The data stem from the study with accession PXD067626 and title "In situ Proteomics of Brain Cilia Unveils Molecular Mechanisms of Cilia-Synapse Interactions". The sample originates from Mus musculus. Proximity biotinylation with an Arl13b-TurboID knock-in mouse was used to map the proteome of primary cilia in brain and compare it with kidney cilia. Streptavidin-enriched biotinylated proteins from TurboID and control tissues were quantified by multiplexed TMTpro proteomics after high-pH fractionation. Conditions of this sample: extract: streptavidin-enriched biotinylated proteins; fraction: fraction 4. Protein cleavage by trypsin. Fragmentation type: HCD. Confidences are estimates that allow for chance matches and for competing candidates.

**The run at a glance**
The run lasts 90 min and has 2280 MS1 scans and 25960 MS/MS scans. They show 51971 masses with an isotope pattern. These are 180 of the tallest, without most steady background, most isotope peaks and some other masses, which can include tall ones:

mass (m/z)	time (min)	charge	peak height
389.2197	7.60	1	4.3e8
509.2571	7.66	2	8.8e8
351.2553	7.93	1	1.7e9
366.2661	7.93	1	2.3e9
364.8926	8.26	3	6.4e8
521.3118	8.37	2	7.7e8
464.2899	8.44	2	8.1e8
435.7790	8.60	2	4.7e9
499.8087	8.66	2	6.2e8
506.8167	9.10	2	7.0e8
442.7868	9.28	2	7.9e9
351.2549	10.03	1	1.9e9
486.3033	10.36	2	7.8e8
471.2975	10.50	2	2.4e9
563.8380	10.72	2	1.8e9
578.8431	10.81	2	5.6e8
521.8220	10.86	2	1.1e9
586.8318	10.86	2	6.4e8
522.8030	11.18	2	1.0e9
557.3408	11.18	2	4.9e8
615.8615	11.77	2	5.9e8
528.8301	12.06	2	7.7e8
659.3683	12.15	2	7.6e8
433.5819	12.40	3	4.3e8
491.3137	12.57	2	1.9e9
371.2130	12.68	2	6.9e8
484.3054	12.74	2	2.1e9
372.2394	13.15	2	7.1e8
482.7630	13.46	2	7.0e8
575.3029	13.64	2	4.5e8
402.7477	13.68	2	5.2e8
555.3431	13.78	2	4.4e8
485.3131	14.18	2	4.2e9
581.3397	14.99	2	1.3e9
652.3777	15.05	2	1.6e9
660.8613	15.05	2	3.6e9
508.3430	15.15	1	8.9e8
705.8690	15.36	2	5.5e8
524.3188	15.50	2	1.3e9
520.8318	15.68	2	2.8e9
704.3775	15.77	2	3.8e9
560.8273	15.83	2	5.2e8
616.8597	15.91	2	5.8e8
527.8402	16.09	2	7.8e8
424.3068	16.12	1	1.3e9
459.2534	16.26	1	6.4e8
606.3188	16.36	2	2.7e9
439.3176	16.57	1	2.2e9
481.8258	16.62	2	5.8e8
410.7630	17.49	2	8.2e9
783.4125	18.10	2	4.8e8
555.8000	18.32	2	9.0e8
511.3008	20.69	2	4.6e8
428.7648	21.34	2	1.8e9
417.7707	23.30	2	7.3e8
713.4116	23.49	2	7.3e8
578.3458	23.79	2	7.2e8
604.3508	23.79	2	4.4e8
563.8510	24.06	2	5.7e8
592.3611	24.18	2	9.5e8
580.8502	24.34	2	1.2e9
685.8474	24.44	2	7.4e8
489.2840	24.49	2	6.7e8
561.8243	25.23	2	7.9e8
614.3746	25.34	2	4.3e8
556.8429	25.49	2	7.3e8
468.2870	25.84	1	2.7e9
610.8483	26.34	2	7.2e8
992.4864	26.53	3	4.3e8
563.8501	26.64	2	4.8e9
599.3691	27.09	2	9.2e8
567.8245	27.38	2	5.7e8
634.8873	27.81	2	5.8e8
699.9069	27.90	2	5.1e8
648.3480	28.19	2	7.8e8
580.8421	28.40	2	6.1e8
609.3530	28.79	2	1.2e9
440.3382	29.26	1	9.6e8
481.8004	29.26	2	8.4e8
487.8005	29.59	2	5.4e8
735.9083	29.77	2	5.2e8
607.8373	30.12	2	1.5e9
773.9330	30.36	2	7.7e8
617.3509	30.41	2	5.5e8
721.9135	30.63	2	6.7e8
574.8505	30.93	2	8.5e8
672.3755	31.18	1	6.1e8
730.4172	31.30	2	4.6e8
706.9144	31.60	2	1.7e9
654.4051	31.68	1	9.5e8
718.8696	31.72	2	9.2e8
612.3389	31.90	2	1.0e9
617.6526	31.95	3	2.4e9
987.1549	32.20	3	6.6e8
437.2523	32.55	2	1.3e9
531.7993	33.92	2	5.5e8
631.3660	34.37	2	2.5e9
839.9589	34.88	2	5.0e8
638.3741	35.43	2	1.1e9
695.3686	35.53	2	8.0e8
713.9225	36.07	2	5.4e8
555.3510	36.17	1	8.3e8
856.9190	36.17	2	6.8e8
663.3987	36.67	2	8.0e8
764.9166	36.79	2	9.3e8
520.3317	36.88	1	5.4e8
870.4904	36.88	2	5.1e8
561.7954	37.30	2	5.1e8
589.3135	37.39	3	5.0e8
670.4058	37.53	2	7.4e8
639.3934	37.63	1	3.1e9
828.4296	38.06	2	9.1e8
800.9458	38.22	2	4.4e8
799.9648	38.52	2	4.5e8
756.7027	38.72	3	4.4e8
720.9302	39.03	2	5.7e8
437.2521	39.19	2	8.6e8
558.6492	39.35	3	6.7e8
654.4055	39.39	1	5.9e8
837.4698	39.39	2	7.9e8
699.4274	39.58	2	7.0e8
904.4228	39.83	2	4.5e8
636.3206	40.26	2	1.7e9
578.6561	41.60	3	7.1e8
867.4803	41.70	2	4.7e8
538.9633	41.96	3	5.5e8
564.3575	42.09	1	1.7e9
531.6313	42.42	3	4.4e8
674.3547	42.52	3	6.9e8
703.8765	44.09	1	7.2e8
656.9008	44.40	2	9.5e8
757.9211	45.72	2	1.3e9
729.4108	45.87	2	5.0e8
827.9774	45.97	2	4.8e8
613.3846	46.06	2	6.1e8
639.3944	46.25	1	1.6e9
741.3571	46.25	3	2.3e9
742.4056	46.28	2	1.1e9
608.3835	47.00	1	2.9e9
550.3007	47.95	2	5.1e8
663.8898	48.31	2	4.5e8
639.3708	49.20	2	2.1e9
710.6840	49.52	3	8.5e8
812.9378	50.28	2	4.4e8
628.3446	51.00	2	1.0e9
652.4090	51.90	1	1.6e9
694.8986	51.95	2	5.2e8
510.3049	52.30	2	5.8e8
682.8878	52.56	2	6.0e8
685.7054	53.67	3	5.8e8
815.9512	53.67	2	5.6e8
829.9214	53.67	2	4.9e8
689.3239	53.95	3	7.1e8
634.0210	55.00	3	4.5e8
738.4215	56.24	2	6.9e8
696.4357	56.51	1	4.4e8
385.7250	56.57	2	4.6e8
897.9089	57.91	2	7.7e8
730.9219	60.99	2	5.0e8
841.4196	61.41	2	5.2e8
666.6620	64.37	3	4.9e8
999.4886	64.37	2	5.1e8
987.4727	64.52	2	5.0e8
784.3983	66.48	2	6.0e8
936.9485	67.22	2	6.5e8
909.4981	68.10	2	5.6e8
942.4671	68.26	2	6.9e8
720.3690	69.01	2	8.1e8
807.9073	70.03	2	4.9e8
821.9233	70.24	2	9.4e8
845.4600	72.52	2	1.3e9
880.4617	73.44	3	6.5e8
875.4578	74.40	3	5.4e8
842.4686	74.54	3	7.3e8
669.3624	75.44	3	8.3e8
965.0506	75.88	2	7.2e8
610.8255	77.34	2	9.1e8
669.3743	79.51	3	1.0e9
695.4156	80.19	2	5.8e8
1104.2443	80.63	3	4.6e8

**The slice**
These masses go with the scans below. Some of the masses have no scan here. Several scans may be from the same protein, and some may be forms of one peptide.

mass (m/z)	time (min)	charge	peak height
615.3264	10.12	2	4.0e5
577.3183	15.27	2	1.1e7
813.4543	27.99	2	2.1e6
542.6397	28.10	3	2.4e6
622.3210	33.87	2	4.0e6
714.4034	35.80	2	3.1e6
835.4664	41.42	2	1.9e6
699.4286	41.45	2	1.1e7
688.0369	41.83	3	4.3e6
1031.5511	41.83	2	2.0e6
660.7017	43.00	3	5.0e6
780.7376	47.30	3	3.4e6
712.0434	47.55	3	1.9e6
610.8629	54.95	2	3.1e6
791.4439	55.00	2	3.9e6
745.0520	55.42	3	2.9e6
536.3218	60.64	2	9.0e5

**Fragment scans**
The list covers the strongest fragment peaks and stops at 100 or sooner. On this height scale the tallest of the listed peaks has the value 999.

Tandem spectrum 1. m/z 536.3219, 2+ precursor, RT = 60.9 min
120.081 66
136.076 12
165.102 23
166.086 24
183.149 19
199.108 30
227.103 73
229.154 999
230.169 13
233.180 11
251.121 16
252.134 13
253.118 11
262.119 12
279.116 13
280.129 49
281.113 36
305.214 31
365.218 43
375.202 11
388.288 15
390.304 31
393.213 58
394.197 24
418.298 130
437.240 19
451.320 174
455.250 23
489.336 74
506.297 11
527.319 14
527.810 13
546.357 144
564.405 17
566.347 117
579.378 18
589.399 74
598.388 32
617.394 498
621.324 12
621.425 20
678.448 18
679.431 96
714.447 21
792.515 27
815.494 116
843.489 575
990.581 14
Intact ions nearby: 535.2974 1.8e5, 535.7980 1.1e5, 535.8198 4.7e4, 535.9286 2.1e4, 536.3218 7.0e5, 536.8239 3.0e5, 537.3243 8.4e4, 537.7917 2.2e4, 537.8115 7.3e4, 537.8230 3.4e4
Matches: {"(tmtpro)-IAGAPEPL": "98%"}
Source protein: Focal adhesion kinase 1 (Ptk2, P34152)
Marked peaks: {"229.154": "y2", "843.489": "b6", "617.394": "b4", "546.357": "b3", "418.298": "b1", "815.494": "a6", "589.399": "a4", "489.336": "b2", "227.103": "internal-PE", "390.304": "a1", "305.214": "intact tag", "199.108": "internal-PE-CO", "455.250": "y4", "714.447": "b5", "437.240": "y4-H2O", "527.319": "precursor-H2O(2+)", "527.810": "precursor-NH3(2+)"}

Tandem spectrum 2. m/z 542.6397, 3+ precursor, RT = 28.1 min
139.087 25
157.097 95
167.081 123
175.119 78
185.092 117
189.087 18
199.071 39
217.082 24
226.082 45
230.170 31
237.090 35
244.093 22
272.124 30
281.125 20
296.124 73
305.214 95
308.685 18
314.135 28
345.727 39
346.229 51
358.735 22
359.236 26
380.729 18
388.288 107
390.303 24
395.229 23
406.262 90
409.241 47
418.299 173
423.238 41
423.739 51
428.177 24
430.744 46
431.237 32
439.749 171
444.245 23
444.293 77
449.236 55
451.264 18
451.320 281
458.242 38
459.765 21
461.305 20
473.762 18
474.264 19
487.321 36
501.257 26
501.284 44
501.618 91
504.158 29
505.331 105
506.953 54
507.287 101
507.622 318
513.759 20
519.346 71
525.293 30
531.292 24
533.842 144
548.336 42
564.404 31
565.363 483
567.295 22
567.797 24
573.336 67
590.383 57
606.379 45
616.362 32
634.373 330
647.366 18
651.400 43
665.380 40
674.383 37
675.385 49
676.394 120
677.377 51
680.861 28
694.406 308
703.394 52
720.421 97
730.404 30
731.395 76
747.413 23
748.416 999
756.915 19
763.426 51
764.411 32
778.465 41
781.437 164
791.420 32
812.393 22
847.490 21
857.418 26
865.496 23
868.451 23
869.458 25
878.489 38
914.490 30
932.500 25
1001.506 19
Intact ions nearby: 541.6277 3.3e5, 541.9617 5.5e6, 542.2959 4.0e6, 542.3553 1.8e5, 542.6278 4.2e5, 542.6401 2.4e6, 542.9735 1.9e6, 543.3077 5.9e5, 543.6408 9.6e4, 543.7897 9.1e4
Matches: {"(tmtpro)-LSENPSENK(tmtpro)": "99%"}
Source protein: Vacuolar protein sorting-associated protein 8 homolog (Vps8, Q0P5W1)
Marked peaks: {"748.416": "b4", "565.363": "y2", "634.373": "b3", "694.406": "y3", "451.320": "y1", "418.299": "b1", "439.749": "y5(2+)", "781.437": "y4", "167.081": "internal-PS-H2O", "676.394": "y3-H2O", "185.092": "internal-PS", "505.331": "b2", "720.421": "a4", "305.214": "intact tag", "157.097": "internal-PS-CO", "731.395": "b4-NH3", "296.124": "internal-PSE-H2O", "677.377": "y3-NH3", "763.426": "y4-H2O", "430.744": "y5-H2O(2+)", "606.379": "a3", "226.082": "internal-EN-H2O", "548.336": "y2-NH3", "199.071": "internal-SE-H2O", "878.489": "y5", "487.321": "b2-H2O", "764.411": "y4-NH3", "616.362": "b3-H2O", "431.237": "y5-NH3(2+)", "914.490": "b6-H2O", "730.404": "b4-H2O", "314.135": "internal-PSE", "932.500": "b6", "428.177": "internal-SENP", "390.303": "a1", "217.082": "internal-SE", "244.093": "internal-EN", "189.087": "internal-SE-CO"}

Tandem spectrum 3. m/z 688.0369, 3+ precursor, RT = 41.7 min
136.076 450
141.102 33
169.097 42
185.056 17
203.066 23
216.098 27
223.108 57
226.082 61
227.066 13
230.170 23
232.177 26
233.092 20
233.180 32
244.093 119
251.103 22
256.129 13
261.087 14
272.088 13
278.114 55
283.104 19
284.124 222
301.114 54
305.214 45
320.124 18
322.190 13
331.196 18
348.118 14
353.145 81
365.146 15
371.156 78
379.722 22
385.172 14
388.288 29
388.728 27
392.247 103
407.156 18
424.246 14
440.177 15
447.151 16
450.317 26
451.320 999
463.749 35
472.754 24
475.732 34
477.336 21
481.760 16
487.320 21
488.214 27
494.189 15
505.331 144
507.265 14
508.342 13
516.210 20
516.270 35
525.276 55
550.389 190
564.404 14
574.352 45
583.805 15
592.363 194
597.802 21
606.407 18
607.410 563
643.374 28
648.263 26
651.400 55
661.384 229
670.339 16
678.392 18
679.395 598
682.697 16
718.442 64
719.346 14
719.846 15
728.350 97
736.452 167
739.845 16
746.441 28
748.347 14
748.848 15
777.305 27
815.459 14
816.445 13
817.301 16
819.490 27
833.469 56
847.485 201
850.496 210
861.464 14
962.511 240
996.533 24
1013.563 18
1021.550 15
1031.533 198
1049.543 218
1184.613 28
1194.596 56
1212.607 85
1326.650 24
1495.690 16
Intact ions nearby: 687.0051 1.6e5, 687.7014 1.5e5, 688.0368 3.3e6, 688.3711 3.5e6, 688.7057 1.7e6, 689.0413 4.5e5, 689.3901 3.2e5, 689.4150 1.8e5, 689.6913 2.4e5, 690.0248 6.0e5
Matches: {"(tmtpro)-SISSPADSYNEGVK(tmtpro)": "99%"}
Source protein: Focal adhesion kinase 1 (Ptk2, P34152)
Marked peaks: {"451.320": "y1", "679.395": "b4", "607.410": "y3", "136.076": "imm. Y", "962.511": "b7", "661.384": "b4-H2O", "284.124": "internal-PAD", "1049.543": "b8", "850.496": "y5", "847.485": "b6", "1031.533": "b8-H2O", "592.363": "b3", "550.389": "y2", "736.452": "y4", "505.331": "b2", "244.093": "internal-NE", "392.247": "b1", "1212.607": "b9", "371.156": "internal-SPAD", "718.442": "y4-H2O", "226.082": "internal-NE-H2O", "223.108": "internal-SY-CO", "833.469": "y5-NH3", "1194.596": "b9-H2O", "278.114": "internal-YN", "651.400": "a4", "301.114": "internal-NEG", "305.214": "intact tag", "574.352": "b3-H2O", "169.097": "internal-PA", "141.102": "internal-PA-CO", "1184.613": "a9", "216.098": "internal-NE-CO", "819.490": "a6", "648.263": "internal-PADSYN", "996.533": "y6-NH3", "1326.650": "b10", "203.066": "internal-DS", "251.103": "internal-SY", "487.320": "b2-H2O", "477.336": "a2", "233.092": "internal-SY-H2O", "283.104": "internal-NEG-H2O", "1013.563": "y6", "407.156": "internal-YNE", "185.056": "internal-DS-H2O", "1495.690": "b12-NH3", "365.146": "internal-SYN", "494.189": "internal-SYNE", "1021.550": "a8", "256.129": "internal-SPA"}

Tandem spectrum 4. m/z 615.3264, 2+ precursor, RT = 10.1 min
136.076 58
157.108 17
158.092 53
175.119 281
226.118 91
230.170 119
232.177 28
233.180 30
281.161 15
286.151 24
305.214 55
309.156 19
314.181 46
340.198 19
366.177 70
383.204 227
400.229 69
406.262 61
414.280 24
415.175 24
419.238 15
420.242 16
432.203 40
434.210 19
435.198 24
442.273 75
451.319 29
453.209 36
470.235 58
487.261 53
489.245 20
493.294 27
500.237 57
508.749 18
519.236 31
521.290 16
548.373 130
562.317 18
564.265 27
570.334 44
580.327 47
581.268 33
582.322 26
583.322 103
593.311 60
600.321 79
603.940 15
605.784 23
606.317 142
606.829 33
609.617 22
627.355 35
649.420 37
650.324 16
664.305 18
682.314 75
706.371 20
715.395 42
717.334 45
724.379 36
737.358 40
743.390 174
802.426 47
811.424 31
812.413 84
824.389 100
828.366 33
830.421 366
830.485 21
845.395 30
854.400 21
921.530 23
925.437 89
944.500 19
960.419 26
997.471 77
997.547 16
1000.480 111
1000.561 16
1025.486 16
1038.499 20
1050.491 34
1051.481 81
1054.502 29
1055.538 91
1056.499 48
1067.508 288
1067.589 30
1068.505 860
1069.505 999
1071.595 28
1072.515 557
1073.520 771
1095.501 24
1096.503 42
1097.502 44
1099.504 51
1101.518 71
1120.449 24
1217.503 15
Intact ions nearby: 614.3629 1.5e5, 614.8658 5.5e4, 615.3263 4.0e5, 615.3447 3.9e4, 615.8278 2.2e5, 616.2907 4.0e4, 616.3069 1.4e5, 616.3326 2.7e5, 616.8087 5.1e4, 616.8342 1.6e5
Matches: {"(tmtpro)-TSSYSPQR": "99%"}
Source protein: Protein FAM171B (Fam171b, Q14CH0)
Marked peaks: {"830.421": "b5", "175.119": "y1", "383.204": "y3-NH3", "743.390": "b4", "606.317": "precursor-H2O(2+)", "824.389": "y7", "1055.538": "b7", "812.413": "b5-H2O", "400.229": "y3", "406.262": "b1", "470.235": "y4-NH3", "136.076": "imm. Y", "305.214": "intact tag", "487.261": "y4", "158.092": "y1-NH3", "580.327": "b3", "802.426": "a5", "715.395": "a4", "737.358": "y6", "493.294": "b2", "286.151": "y2-NH3", "1038.499": "b7-NH3", "562.317": "b3-H2O", "157.108": "y1-H2O", "650.324": "y5"}
Probably co-isolated: (tmtpro)-HQGPC(cam)DQTPSPC(cam)R, charge 3, m/z 615.29; its peaks: y3 432.203, y4 519.236, b2 570.334, b3 627.355, y6 717.334, y7 845.395, y8 960.419, y9 1120.449, y10 1217.503

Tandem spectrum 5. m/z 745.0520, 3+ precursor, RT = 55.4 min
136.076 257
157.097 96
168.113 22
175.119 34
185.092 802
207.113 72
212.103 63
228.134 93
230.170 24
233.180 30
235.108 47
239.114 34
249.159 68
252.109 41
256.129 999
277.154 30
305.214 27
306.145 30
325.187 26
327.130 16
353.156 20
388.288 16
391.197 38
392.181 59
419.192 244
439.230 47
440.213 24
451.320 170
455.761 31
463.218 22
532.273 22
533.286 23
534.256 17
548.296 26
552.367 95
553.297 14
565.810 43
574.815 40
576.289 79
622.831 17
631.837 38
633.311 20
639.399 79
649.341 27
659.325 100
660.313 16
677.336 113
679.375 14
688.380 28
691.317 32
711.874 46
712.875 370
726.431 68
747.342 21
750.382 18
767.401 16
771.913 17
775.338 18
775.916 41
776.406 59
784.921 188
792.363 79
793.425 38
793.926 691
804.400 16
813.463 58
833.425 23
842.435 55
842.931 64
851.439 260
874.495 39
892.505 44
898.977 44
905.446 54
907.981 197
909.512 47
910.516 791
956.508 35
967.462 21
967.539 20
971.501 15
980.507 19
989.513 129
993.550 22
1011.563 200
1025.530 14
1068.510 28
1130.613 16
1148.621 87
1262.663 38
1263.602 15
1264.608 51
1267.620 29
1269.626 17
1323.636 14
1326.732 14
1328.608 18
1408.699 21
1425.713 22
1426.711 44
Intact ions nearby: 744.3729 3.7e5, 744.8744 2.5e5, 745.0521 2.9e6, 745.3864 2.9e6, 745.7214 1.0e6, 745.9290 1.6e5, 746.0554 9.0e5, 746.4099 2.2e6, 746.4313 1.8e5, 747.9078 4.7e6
Matches: {"(ac)-AAAYLDPNLNHTPSSSTK(tmtpro)": "99%"}
Source protein: Focal adhesion kinase 1 (Ptk2, P34152)
Marked peaks: {"256.129": "b3", "185.092": "b2", "910.516": "y6", "793.926": "y12(2+)", "851.439": "y13(2+)", "136.076": "imm. Y", "419.192": "b4", "1011.563": "y7", "907.981": "y14(2+)", "784.921": "y12-H2O(2+)", "451.320": "y1", "989.513": "y15(2+)", "677.336": "internal-PNLNHT", "157.097": "a2", "552.367": "y2", "228.134": "a3", "1148.621": "y8", "576.289": "internal-PNLNH", "639.399": "y3", "207.113": "internal-AY-CO", "249.159": "internal-YL-CO", "726.431": "y4", "842.931": "y13-NH3(2+)", "212.103": "internal-PN", "392.181": "internal-YLD", "813.463": "y5", "842.435": "y13-H2O(2+)", "439.230": "internal-PNLN", "235.108": "internal-AY", "892.505": "y6-H2O", "898.977": "y14-H2O(2+)", "565.810": "y8-H2O(2+)", "252.109": "internal-NH", "574.815": "y8(2+)", "631.837": "y9(2+)", "391.197": "a4", "1262.663": "y9", "239.114": "internal-HT", "455.761": "y6(2+)", "277.154": "internal-YL", "306.145": "internal-AAY", "688.380": "y10(2+)", "305.214": "intact tag", "325.187": "internal-PNL", "440.213": "internal-LDPN", "532.273": "b5", "993.550": "y7-H2O", "463.218": "internal-AYLD", "353.156": "internal-NHT", "980.507": "y15-H2O(2+)", "622.831": "y9-H2O(2+)", "327.130": "internal-DPN", "1130.613": "y8-H2O", "1323.636": "b12", "679.375": "y10-H2O(2+)"}

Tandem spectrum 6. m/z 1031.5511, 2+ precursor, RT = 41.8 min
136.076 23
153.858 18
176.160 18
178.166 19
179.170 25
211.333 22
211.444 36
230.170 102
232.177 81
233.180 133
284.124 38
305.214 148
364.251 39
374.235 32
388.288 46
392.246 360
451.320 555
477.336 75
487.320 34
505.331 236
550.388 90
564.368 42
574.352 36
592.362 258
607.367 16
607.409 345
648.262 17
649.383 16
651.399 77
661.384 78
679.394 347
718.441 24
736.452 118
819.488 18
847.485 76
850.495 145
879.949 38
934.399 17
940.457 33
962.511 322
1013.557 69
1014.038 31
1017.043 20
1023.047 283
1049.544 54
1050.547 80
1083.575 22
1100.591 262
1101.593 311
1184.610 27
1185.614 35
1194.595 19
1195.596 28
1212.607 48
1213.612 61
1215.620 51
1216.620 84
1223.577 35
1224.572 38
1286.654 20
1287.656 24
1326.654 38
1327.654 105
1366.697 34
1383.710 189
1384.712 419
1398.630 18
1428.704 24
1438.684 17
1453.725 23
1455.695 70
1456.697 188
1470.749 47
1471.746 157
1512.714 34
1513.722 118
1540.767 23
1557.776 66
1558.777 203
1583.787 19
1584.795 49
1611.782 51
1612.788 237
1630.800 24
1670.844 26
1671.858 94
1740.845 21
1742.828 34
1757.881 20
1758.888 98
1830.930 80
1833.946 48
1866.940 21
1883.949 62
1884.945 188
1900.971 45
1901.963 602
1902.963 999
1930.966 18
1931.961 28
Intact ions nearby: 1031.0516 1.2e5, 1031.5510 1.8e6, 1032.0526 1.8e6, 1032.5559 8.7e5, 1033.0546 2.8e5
Same neutral mass as scan 3, at another charge and at about the same time. Shared peaks include scan 3's b9, b10, y1, y2, y3, y4, y5 and y6.
Matches: {"(tmtpro)-SISSPADSYNEGVK(tmtpro)": "99%"}
Source protein: Focal adhesion kinase 1 (Ptk2, P34152)
Marked peaks: {"451.320": "y1", "392.246": "b1", "679.394": "b4", "607.409": "y3", "962.511": "b7", "1101.593": "y7 M+1", "1023.047": "precursor-NH3(2+)", "1100.591": "y7", "592.362": "b3", "505.331": "b2", "1383.710": "y10", "305.214": "intact tag", "850.495": "y5", "736.452": "y4", "550.388": "y2", "661.384": "b4-H2O", "651.399": "a4", "847.485": "b6", "477.336": "a2", "1455.695": "b11", "1013.557": "y6", "1557.776": "y12", "1213.612": "b9 M+1", "1049.544": "b8", "1215.620": "y8", "1611.782": "b13", "1212.607": "b9", "1470.749": "y11", "564.368": "a3", "364.251": "a1", "1326.654": "b10", "284.124": "internal-PAD", "574.352": "b3-H2O", "1185.614": "a9 M+1", "487.320": "b2-H2O", "1512.714": "b12", "1195.596": "b9-H2O M+1", "1184.610": "a9", "1670.844": "y13", "1287.656": "y9 M+1", "718.441": "y4-H2O", "136.076": "imm. Y", "1453.725": "y11-NH3", "1286.654": "y9", "1194.595": "b9-H2O", "1583.787": "a13", "819.488": "a6", "648.262": "internal-PADSYN"}

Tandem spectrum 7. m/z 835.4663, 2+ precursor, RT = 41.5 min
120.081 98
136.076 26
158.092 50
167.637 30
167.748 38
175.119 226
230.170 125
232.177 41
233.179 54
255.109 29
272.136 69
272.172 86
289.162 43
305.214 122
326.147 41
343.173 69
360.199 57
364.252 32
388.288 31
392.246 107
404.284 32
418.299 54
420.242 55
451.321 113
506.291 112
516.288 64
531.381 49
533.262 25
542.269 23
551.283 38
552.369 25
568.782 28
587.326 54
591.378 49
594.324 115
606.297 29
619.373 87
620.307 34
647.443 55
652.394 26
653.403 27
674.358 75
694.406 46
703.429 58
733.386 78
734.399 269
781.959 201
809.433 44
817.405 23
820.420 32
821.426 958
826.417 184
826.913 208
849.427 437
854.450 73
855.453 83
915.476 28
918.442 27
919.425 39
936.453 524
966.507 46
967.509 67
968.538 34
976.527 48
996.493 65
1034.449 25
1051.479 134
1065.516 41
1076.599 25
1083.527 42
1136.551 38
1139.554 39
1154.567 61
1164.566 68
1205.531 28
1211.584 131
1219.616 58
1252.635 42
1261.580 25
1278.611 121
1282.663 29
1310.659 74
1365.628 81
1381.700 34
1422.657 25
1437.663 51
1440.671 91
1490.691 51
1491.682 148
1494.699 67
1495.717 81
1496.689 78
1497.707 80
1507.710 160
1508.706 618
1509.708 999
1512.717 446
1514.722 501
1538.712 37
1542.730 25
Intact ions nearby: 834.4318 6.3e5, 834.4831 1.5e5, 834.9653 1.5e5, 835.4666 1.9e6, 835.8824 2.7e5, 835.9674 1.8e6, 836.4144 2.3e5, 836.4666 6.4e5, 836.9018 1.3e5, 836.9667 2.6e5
Matches: {"(tmtpro)-LLSQDDQDK(tmtpro)": "90%"}
Source protein: Ankyrin repeat domain-containing protein 27 (Ankrd27, Q3UMR0)
Marked peaks: {"305.214": "intact tag", "451.321": "y1", "1219.616": "b8", "418.299": "b1", "531.381": "b2", "976.527": "b6", "694.406": "y3", "809.433": "y4", "1252.635": "y8", "1139.554": "y7"}

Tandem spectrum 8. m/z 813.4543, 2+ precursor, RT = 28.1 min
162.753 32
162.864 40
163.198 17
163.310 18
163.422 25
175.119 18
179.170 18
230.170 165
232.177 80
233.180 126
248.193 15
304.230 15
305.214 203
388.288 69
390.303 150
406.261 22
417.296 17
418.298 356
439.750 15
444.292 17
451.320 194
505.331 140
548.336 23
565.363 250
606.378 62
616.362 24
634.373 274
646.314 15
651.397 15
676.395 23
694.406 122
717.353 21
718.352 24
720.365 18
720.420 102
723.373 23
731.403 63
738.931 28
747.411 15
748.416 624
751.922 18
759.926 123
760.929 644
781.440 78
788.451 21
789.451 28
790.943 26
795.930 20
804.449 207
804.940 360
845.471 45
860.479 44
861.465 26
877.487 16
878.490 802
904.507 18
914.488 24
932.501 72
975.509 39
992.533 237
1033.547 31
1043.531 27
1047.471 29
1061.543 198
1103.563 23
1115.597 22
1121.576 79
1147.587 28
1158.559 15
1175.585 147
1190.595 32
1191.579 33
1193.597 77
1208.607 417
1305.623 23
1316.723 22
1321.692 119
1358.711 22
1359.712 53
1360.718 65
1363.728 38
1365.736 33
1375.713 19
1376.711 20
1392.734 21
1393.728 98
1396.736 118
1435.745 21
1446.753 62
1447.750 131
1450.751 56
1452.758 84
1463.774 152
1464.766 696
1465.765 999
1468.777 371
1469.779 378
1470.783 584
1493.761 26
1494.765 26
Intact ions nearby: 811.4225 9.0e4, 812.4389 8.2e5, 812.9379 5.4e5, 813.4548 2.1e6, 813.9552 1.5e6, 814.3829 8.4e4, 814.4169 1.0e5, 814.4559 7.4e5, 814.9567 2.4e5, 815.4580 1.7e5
The same neutral mass as scan 2, in a different charge state and at about the same time. Shared peaks include that scan's b4, b6, y1, y2, y3, y4, y5 and y5(2+).
Matches: {"(tmtpro)-LSENPSENK(tmtpro)": "99%"}
Source protein: Vacuolar protein sorting-associated protein 8 homolog (Vps8, Q0P5W1)
Marked peaks: {"878.490": "y5", "748.416": "b4", "1208.607": "y8", "804.940": "precursor-NH3(2+)", "418.298": "b1", "634.373": "b3", "565.363": "y2", "992.533": "y6", "804.449": "precursor-H2O(2+)", "305.214": "intact tag", "1061.543": "b7", "451.320": "y1", "390.303": "a1", "1175.585": "b8", "505.331": "b2", "694.406": "y3", "720.420": "a4", "1121.576": "y7", "781.440": "y4", "932.501": "b6", "606.378": "a3", "845.471": "b5", "860.479": "y5-H2O", "975.509": "y6-NH3", "1191.579": "y8-NH3", "1190.595": "y8-H2O", "1033.547": "a7", "1147.587": "a8", "1043.531": "b7-H2O", "861.465": "y5-NH3", "914.488": "b6-H2O", "616.362": "b3-H2O", "676.395": "y3-H2O", "1103.563": "y7-H2O", "548.336": "y2-NH3", "904.507": "a6", "439.750": "y5(2+)", "1158.559": "b8-NH3"}

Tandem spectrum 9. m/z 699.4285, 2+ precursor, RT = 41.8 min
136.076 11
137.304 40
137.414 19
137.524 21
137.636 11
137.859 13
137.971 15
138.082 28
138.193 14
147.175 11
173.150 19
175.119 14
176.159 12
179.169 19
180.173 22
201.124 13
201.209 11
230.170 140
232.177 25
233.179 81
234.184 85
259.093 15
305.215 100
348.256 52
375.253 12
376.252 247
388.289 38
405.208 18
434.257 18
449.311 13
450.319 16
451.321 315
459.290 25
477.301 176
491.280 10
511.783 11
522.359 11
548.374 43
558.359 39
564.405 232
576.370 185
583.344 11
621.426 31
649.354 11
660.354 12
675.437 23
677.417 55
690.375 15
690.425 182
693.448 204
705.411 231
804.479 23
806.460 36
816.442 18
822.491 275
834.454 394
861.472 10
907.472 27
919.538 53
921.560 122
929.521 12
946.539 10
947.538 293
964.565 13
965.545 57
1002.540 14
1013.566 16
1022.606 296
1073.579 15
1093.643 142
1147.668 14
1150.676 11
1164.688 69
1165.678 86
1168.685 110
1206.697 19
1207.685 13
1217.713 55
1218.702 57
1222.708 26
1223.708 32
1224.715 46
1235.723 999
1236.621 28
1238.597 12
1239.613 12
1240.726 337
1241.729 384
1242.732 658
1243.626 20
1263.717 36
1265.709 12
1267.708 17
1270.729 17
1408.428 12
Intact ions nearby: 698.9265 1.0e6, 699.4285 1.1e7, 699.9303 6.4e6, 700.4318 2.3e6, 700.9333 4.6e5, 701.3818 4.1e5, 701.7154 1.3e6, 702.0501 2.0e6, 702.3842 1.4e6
Matches: {"(tmtpro)-ATVEELK(tmtpro)": "99%"}
Source protein: Luc7-like protein 3 (Luc7l3, Q5SUF2)
Marked peaks: {"834.454": "b5", "451.321": "y1", "1022.606": "y6", "947.538": "b6", "822.491": "y4", "376.252": "b1", "564.405": "y2", "705.411": "b4", "693.448": "y3", "576.370": "b3", "690.425": "precursor-H2O(2+)", "477.301": "b2", "921.560": "y5", "305.215": "intact tag", "677.417": "a4", "919.538": "a6", "348.256": "a1", "548.374": "a3", "558.359": "b3-H2O", "806.460": "a5", "459.290": "b2-H2O", "804.479": "y4-H2O", "675.437": "y3-H2O", "816.442": "b5-H2O", "259.093": "internal-EE", "201.124": "internal-TV", "929.521": "b6-H2O"}

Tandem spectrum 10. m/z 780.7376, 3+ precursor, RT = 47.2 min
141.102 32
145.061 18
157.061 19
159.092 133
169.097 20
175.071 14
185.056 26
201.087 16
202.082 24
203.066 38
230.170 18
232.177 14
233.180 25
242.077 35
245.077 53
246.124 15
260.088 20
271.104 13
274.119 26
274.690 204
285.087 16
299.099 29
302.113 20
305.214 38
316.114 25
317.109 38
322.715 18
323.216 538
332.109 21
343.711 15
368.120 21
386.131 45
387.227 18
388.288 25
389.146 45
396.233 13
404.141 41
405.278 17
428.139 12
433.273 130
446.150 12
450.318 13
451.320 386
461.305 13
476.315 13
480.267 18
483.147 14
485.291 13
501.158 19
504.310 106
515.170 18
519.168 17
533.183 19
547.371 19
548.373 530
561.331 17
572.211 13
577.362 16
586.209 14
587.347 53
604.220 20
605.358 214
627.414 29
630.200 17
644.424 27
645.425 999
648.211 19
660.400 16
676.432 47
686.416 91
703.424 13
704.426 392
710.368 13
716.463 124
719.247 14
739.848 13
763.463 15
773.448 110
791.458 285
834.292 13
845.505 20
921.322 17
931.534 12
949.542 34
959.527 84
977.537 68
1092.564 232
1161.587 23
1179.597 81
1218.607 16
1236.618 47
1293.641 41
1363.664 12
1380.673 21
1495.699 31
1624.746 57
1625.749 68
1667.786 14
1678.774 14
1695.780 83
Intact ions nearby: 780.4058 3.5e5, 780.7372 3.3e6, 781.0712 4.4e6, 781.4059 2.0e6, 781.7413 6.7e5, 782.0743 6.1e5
Matches: {"(tmtpro)-QATVSWDSGGSDEAPPK(tmtpro)": "99%"}
Source protein: Focal adhesion kinase 1 (Ptk2, P34152)
Marked peaks: {"645.425": "y3", "323.216": "y3(2+)", "548.373": "y2", "704.426": "b4", "451.320": "y1", "791.458": "b5", "1092.564": "b7", "605.358": "b3", "274.690": "y2(2+)", "159.092": "imm. W", "433.273": "b1", "716.463": "y4", "773.448": "b5-H2O", "504.310": "b2", "686.416": "b4-H2O", "959.527": "b6-H2O", "1695.780": "b14", "1179.597": "b8", "1625.749": "b13 M+1", "977.537": "b6", "1624.746": "b13", "587.347": "b3-H2O", "245.077": "internal-DE", "1236.618": "b9", "676.432": "a4", "389.146": "internal-SWD", "1293.641": "b10", "203.066": "internal-DS", "305.214": "intact tag", "317.109": "internal-DSGG", "242.077": "internal-DSG-H2O", "949.542": "a6", "141.102": "internal-AP-CO", "1495.699": "b12", "627.414": "y3-H2O", "185.056": "internal-DS-H2O", "274.119": "internal-SW", "316.114": "internal-DEA", "202.082": "internal-SGG", "1380.673": "b11", "332.109": "internal-SDE", "302.113": "internal-WD", "169.097": "internal-AP", "260.088": "internal-DSG", "845.505": "y5", "145.061": "internal-SG", "405.278": "a1", "577.362": "a3", "201.087": "internal-EA", "1218.607": "b9-H2O", "246.124": "internal-SW-CO", "763.463": "a5", "175.071": "internal-DS-CO", "1667.786": "a14", "476.315": "a2", "1363.664": "y11"}

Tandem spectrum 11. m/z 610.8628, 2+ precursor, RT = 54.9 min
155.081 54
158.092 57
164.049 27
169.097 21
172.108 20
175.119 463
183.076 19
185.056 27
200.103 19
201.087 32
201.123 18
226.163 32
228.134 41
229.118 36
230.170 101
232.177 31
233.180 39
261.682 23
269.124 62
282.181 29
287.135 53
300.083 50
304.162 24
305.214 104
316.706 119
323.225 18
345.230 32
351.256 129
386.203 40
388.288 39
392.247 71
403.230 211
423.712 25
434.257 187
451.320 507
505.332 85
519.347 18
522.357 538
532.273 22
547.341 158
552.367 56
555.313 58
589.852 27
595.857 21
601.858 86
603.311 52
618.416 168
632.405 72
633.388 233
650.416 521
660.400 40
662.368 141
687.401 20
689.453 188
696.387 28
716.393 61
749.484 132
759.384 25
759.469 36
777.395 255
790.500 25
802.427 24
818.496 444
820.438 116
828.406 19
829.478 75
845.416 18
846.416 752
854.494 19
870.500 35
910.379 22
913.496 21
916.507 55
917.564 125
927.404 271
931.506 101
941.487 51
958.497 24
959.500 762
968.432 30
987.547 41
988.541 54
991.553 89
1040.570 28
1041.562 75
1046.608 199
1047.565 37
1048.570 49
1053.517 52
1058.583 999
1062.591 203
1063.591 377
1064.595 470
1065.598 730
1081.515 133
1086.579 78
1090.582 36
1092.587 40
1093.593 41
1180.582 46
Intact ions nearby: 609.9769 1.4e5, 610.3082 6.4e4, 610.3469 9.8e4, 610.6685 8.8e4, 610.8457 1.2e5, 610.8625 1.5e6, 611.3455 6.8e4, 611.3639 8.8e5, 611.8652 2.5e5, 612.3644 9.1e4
Matches: {"(tmtpro)-SLLAEVER": "99%"}
Source protein: Luc7-like protein 3 (Luc7l3, Q5SUF2)
Marked peaks: {"175.119": "y1", "818.496": "b5", "403.230": "y3", "1046.608": "b7", "689.453": "b4", "618.416": "b3", "917.564": "b6", "305.214": "intact tag", "601.858": "precursor-H2O(2+)", "505.332": "b2", "829.478": "y7", "392.247": "b1", "716.393": "y6", "158.092": "y1-NH3", "287.135": "y2-NH3", "603.311": "y5", "386.203": "y3-NH3", "790.500": "a5", "304.162": "y2", "532.273": "y4"}

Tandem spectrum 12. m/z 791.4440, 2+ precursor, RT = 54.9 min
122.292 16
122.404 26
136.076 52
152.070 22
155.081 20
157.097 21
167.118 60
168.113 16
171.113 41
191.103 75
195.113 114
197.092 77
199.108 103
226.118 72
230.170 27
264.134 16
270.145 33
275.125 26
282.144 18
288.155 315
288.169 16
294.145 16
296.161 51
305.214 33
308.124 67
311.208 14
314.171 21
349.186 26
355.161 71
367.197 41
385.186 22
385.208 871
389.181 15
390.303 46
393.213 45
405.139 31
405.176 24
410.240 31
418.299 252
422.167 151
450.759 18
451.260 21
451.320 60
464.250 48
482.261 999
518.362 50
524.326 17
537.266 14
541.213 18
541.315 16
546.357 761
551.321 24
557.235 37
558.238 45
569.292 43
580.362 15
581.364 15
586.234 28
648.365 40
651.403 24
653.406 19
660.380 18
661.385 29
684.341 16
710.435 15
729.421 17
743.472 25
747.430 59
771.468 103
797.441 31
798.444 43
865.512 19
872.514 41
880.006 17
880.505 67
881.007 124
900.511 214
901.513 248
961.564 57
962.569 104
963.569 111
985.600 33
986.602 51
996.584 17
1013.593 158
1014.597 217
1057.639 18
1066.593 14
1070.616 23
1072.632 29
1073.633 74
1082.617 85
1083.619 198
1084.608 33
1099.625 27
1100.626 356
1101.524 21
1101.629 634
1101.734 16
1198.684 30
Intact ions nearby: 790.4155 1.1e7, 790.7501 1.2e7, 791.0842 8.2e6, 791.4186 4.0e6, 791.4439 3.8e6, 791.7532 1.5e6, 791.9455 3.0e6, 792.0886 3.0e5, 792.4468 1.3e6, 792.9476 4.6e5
Matches: {"(tmtpro)-LQPQEISPPPTA": "99%"}
Source protein: Focal adhesion kinase 1 (Ptk2, P34152)
Marked peaks: {"482.261": "y5", "385.208": "y4", "546.357": "b2", "1100.626": "b7", "288.155": "y3", "418.299": "b1", "900.511": "b5", "1013.593": "b6", "195.113": "internal-PP", "771.468": "b4", "199.108": "internal-PT", "1082.617": "b7-H2O", "191.103": "y2", "226.118": "internal-QP", "355.161": "internal-PQE", "167.118": "internal-PP-CO", "296.161": "internal-PPT", "518.362": "a2", "464.250": "y5-H2O", "390.303": "a1", "393.213": "internal-PPPT", "569.292": "y6", "872.514": "a5", "171.113": "internal-PT-CO", "367.197": "y4-H2O", "985.600": "a6", "305.214": "intact tag", "270.145": "y3-H2O", "1072.632": "a7", "743.472": "a4", "282.144": "internal-SPP", "264.134": "internal-SPP-H2O"}

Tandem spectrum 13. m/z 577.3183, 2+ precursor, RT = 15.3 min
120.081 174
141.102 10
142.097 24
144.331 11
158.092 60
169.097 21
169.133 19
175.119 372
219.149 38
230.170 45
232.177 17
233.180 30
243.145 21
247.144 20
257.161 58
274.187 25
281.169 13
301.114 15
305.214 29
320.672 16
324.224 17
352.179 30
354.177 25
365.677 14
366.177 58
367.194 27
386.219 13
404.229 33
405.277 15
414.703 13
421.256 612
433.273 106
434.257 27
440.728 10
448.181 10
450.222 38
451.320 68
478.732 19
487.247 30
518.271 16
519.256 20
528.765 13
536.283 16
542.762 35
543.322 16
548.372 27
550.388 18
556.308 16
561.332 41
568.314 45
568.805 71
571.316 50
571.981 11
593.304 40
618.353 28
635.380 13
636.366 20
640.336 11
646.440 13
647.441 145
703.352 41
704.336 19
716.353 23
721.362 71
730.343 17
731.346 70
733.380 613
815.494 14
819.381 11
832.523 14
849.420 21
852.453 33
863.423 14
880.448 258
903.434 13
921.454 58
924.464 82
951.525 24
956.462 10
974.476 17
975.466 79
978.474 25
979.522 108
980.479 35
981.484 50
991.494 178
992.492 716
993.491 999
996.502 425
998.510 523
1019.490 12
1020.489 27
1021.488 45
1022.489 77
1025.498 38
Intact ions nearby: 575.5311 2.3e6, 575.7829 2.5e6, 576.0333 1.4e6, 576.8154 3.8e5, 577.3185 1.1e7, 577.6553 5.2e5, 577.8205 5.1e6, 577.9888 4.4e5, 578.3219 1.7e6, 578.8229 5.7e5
Matches: {"(tmtpro)-QQGDFVR": "99%"}
Source protein: Glycine--tRNA ligase (Gars1, Q9CZD3)
Marked peaks: {"733.380": "b4", "421.256": "y3", "175.119": "y1", "880.448": "b5", "120.081": "imm. F", "979.522": "b6", "433.273": "b1", "721.362": "y6", "568.805": "precursor-NH3(2+)", "158.092": "y1-NH3", "257.161": "y2-NH3", "568.314": "precursor-H2O(2+)", "703.352": "y6-H2O", "561.332": "b2", "593.304": "y5", "404.229": "y3-NH3", "852.453": "a5", "352.179": "y6-H2O(2+)", "305.214": "intact tag", "618.353": "b3", "274.187": "y2", "951.525": "a6", "716.353": "b4-NH3", "519.256": "y4-NH3", "704.336": "y6-NH3", "543.322": "b2-H2O", "536.283": "y4", "518.271": "y4-H2O", "405.277": "a1", "301.114": "internal-QGD", "863.423": "b5-NH3", "448.181": "internal-QGDF"}

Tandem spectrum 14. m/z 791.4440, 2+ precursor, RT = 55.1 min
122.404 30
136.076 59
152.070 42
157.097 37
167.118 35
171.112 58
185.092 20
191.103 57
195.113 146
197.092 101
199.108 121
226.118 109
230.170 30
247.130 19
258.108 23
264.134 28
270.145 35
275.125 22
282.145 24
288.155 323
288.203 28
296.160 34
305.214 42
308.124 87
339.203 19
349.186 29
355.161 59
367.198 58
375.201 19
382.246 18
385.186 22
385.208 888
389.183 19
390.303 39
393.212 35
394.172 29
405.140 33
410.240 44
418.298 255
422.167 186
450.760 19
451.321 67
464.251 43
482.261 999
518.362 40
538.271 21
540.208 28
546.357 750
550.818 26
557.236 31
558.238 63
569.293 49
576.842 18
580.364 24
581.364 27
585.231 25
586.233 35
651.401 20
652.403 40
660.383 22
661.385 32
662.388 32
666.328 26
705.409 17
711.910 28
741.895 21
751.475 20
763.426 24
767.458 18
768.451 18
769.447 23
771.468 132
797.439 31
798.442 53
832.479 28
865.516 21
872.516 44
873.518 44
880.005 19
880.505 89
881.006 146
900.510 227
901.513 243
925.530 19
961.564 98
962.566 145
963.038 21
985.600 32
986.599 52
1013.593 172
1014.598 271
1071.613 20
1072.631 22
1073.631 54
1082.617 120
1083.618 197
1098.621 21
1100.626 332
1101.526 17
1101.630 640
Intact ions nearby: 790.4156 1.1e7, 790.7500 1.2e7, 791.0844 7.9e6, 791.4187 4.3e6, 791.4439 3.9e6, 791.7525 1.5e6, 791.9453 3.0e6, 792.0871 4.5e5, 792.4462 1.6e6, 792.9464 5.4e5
The same precursor as scan 12 and at about the same time. The peaks in common include scan 12's b5, b6, b7, y2, y3, y4, y5 and y6.
Matches: {"(tmtpro)-LQPQEISPPPTA": "99%"}
Source protein: Focal adhesion kinase 1 (Ptk2, P34152)
Marked peaks: {"482.261": "y5", "385.208": "y4", "546.357": "b2", "1100.626": "b7", "288.155": "y3", "418.298": "b1", "901.513": "b5 M+1", "900.510": "b5", "1013.593": "b6", "195.113": "internal-PP", "771.468": "b4", "199.108": "internal-PT", "1082.617": "b7-H2O", "226.118": "internal-QP", "355.161": "internal-PQE", "367.198": "y4-H2O", "171.112": "internal-PT-CO", "191.103": "y2", "569.293": "y6", "873.518": "a5 M+1", "872.516": "a5", "464.251": "y5-H2O", "305.214": "intact tag", "518.362": "a2", "390.303": "a1", "157.097": "internal-SP-CO", "167.118": "internal-PP-CO", "270.145": "y3-H2O", "393.212": "internal-PPPT", "296.160": "internal-PPT", "985.600": "a6", "264.134": "internal-SPP-H2O", "282.145": "internal-SPP", "258.108": "internal-QE", "1072.631": "a7", "185.092": "internal-SP"}

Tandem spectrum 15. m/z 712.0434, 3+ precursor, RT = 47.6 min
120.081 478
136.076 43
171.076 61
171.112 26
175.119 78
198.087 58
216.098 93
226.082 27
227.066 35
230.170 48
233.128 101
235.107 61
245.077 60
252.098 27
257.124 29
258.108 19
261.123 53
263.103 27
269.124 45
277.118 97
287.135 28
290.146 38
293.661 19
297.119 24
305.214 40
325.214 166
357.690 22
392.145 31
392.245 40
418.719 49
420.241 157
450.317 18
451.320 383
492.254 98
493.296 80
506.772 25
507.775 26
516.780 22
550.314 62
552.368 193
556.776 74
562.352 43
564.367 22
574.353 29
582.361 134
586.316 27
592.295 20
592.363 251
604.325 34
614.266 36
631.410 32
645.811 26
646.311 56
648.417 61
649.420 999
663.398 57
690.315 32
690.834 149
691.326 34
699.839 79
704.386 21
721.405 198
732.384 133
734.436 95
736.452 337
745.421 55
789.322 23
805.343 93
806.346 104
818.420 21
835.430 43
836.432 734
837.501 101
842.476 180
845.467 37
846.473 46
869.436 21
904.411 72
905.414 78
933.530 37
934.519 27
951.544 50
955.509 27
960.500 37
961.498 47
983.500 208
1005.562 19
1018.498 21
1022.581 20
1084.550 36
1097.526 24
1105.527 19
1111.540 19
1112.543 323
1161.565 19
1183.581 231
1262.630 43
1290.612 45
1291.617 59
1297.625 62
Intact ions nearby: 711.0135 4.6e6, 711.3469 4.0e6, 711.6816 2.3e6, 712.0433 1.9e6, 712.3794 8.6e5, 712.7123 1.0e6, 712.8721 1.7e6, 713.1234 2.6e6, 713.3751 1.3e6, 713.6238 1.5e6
Matches: {"(tmtpro)-STVEDFEANTSPTK(tmtpro)": "99%"}
Source protein: Protein FAM171B (Fam171b, Q14CH0)
Marked peaks: {"649.420": "y3", "836.432": "b5", "120.081": "imm. F", "451.320": "y1", "736.452": "y4", "1112.543": "b7", "592.363": "b3", "1183.581": "b8", "983.500": "b6", "721.405": "b4", "552.368": "y2", "325.214": "y3(2+)", "837.501": "y5", "277.118": "internal-FE", "216.098": "internal-NT", "493.296": "b2", "1297.625": "b9", "235.107": "internal-DF-CO", "245.077": "internal-ED", "198.087": "internal-NT-H2O", "951.544": "y6", "269.124": "internal-ANT-H2O", "305.214": "intact tag", "392.245": "b1", "933.530": "y6-H2O", "1084.550": "a7", "227.066": "internal-ED-H2O", "631.410": "y3-H2O", "392.145": "internal-EDF", "574.353": "b3-H2O", "287.135": "internal-ANT", "955.509": "a6", "934.519": "y6-NH3", "263.103": "internal-DF", "564.367": "a3", "818.420": "b5-H2O", "1022.581": "y7", "1005.562": "y7-NH3"}

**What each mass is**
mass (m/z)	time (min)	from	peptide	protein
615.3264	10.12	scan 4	(tmtpro)-TSSYSPQR	Fam171b
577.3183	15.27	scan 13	(tmtpro)-QQGDFVR	Gars1
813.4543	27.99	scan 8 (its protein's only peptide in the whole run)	(tmtpro)-LSENPSENK(tmtpro)	Vps8 (rests on one peptide)
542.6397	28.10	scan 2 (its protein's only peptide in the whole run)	(tmtpro)-LSENPSENK(tmtpro)	Vps8 (rests on one peptide)
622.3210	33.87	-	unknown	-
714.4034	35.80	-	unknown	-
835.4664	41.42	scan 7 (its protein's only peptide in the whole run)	(tmtpro)-LLSQDDQDK(tmtpro)	Ankrd27 (rests on one peptide)
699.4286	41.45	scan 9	(tmtpro)-ATVEELK(tmtpro)	Luc7l3
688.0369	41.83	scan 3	(tmtpro)-SISSPADSYNEGVK(tmtpro)	Ptk2
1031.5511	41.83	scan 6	(tmtpro)-SISSPADSYNEGVK(tmtpro)	Ptk2
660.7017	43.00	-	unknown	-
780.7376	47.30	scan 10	(tmtpro)-QATVSWDSGGSDEAPPK(tmtpro)	Ptk2
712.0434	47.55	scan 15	(tmtpro)-STVEDFEANTSPTK(tmtpro)	Fam171b
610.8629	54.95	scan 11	(tmtpro)-SLLAEVER	Luc7l3
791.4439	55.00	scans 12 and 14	(tmtpro)-LQPQEISPPPTA	Ptk2
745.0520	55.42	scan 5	(ac)-AAAYLDPNLNHTPSSSTK(tmtpro)	Ptk2
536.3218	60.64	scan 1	(tmtpro)-IAGAPEPL	Ptk2

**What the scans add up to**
- Scans 1, 3, 5, 6, 10, 12 and 14: 5 peptides of Focal adhesion kinase 1 (Ptk2, P34152). These scans cover residues 2-19, 320-327, 698-714 and 890-915 of its 1052 residues.
- Scans 4 and 15: 2 peptides of Protein FAM171B (Fam171b, Q14CH0). These scans cover residues 432-439 and 782-795 of its 825 residues.
- Scans 9 and 11: 2 peptides of Luc7-like protein 3 (Luc7l3, Q5SUF2). These scans cover residues 91-98 and 225-231 of its 432 residues.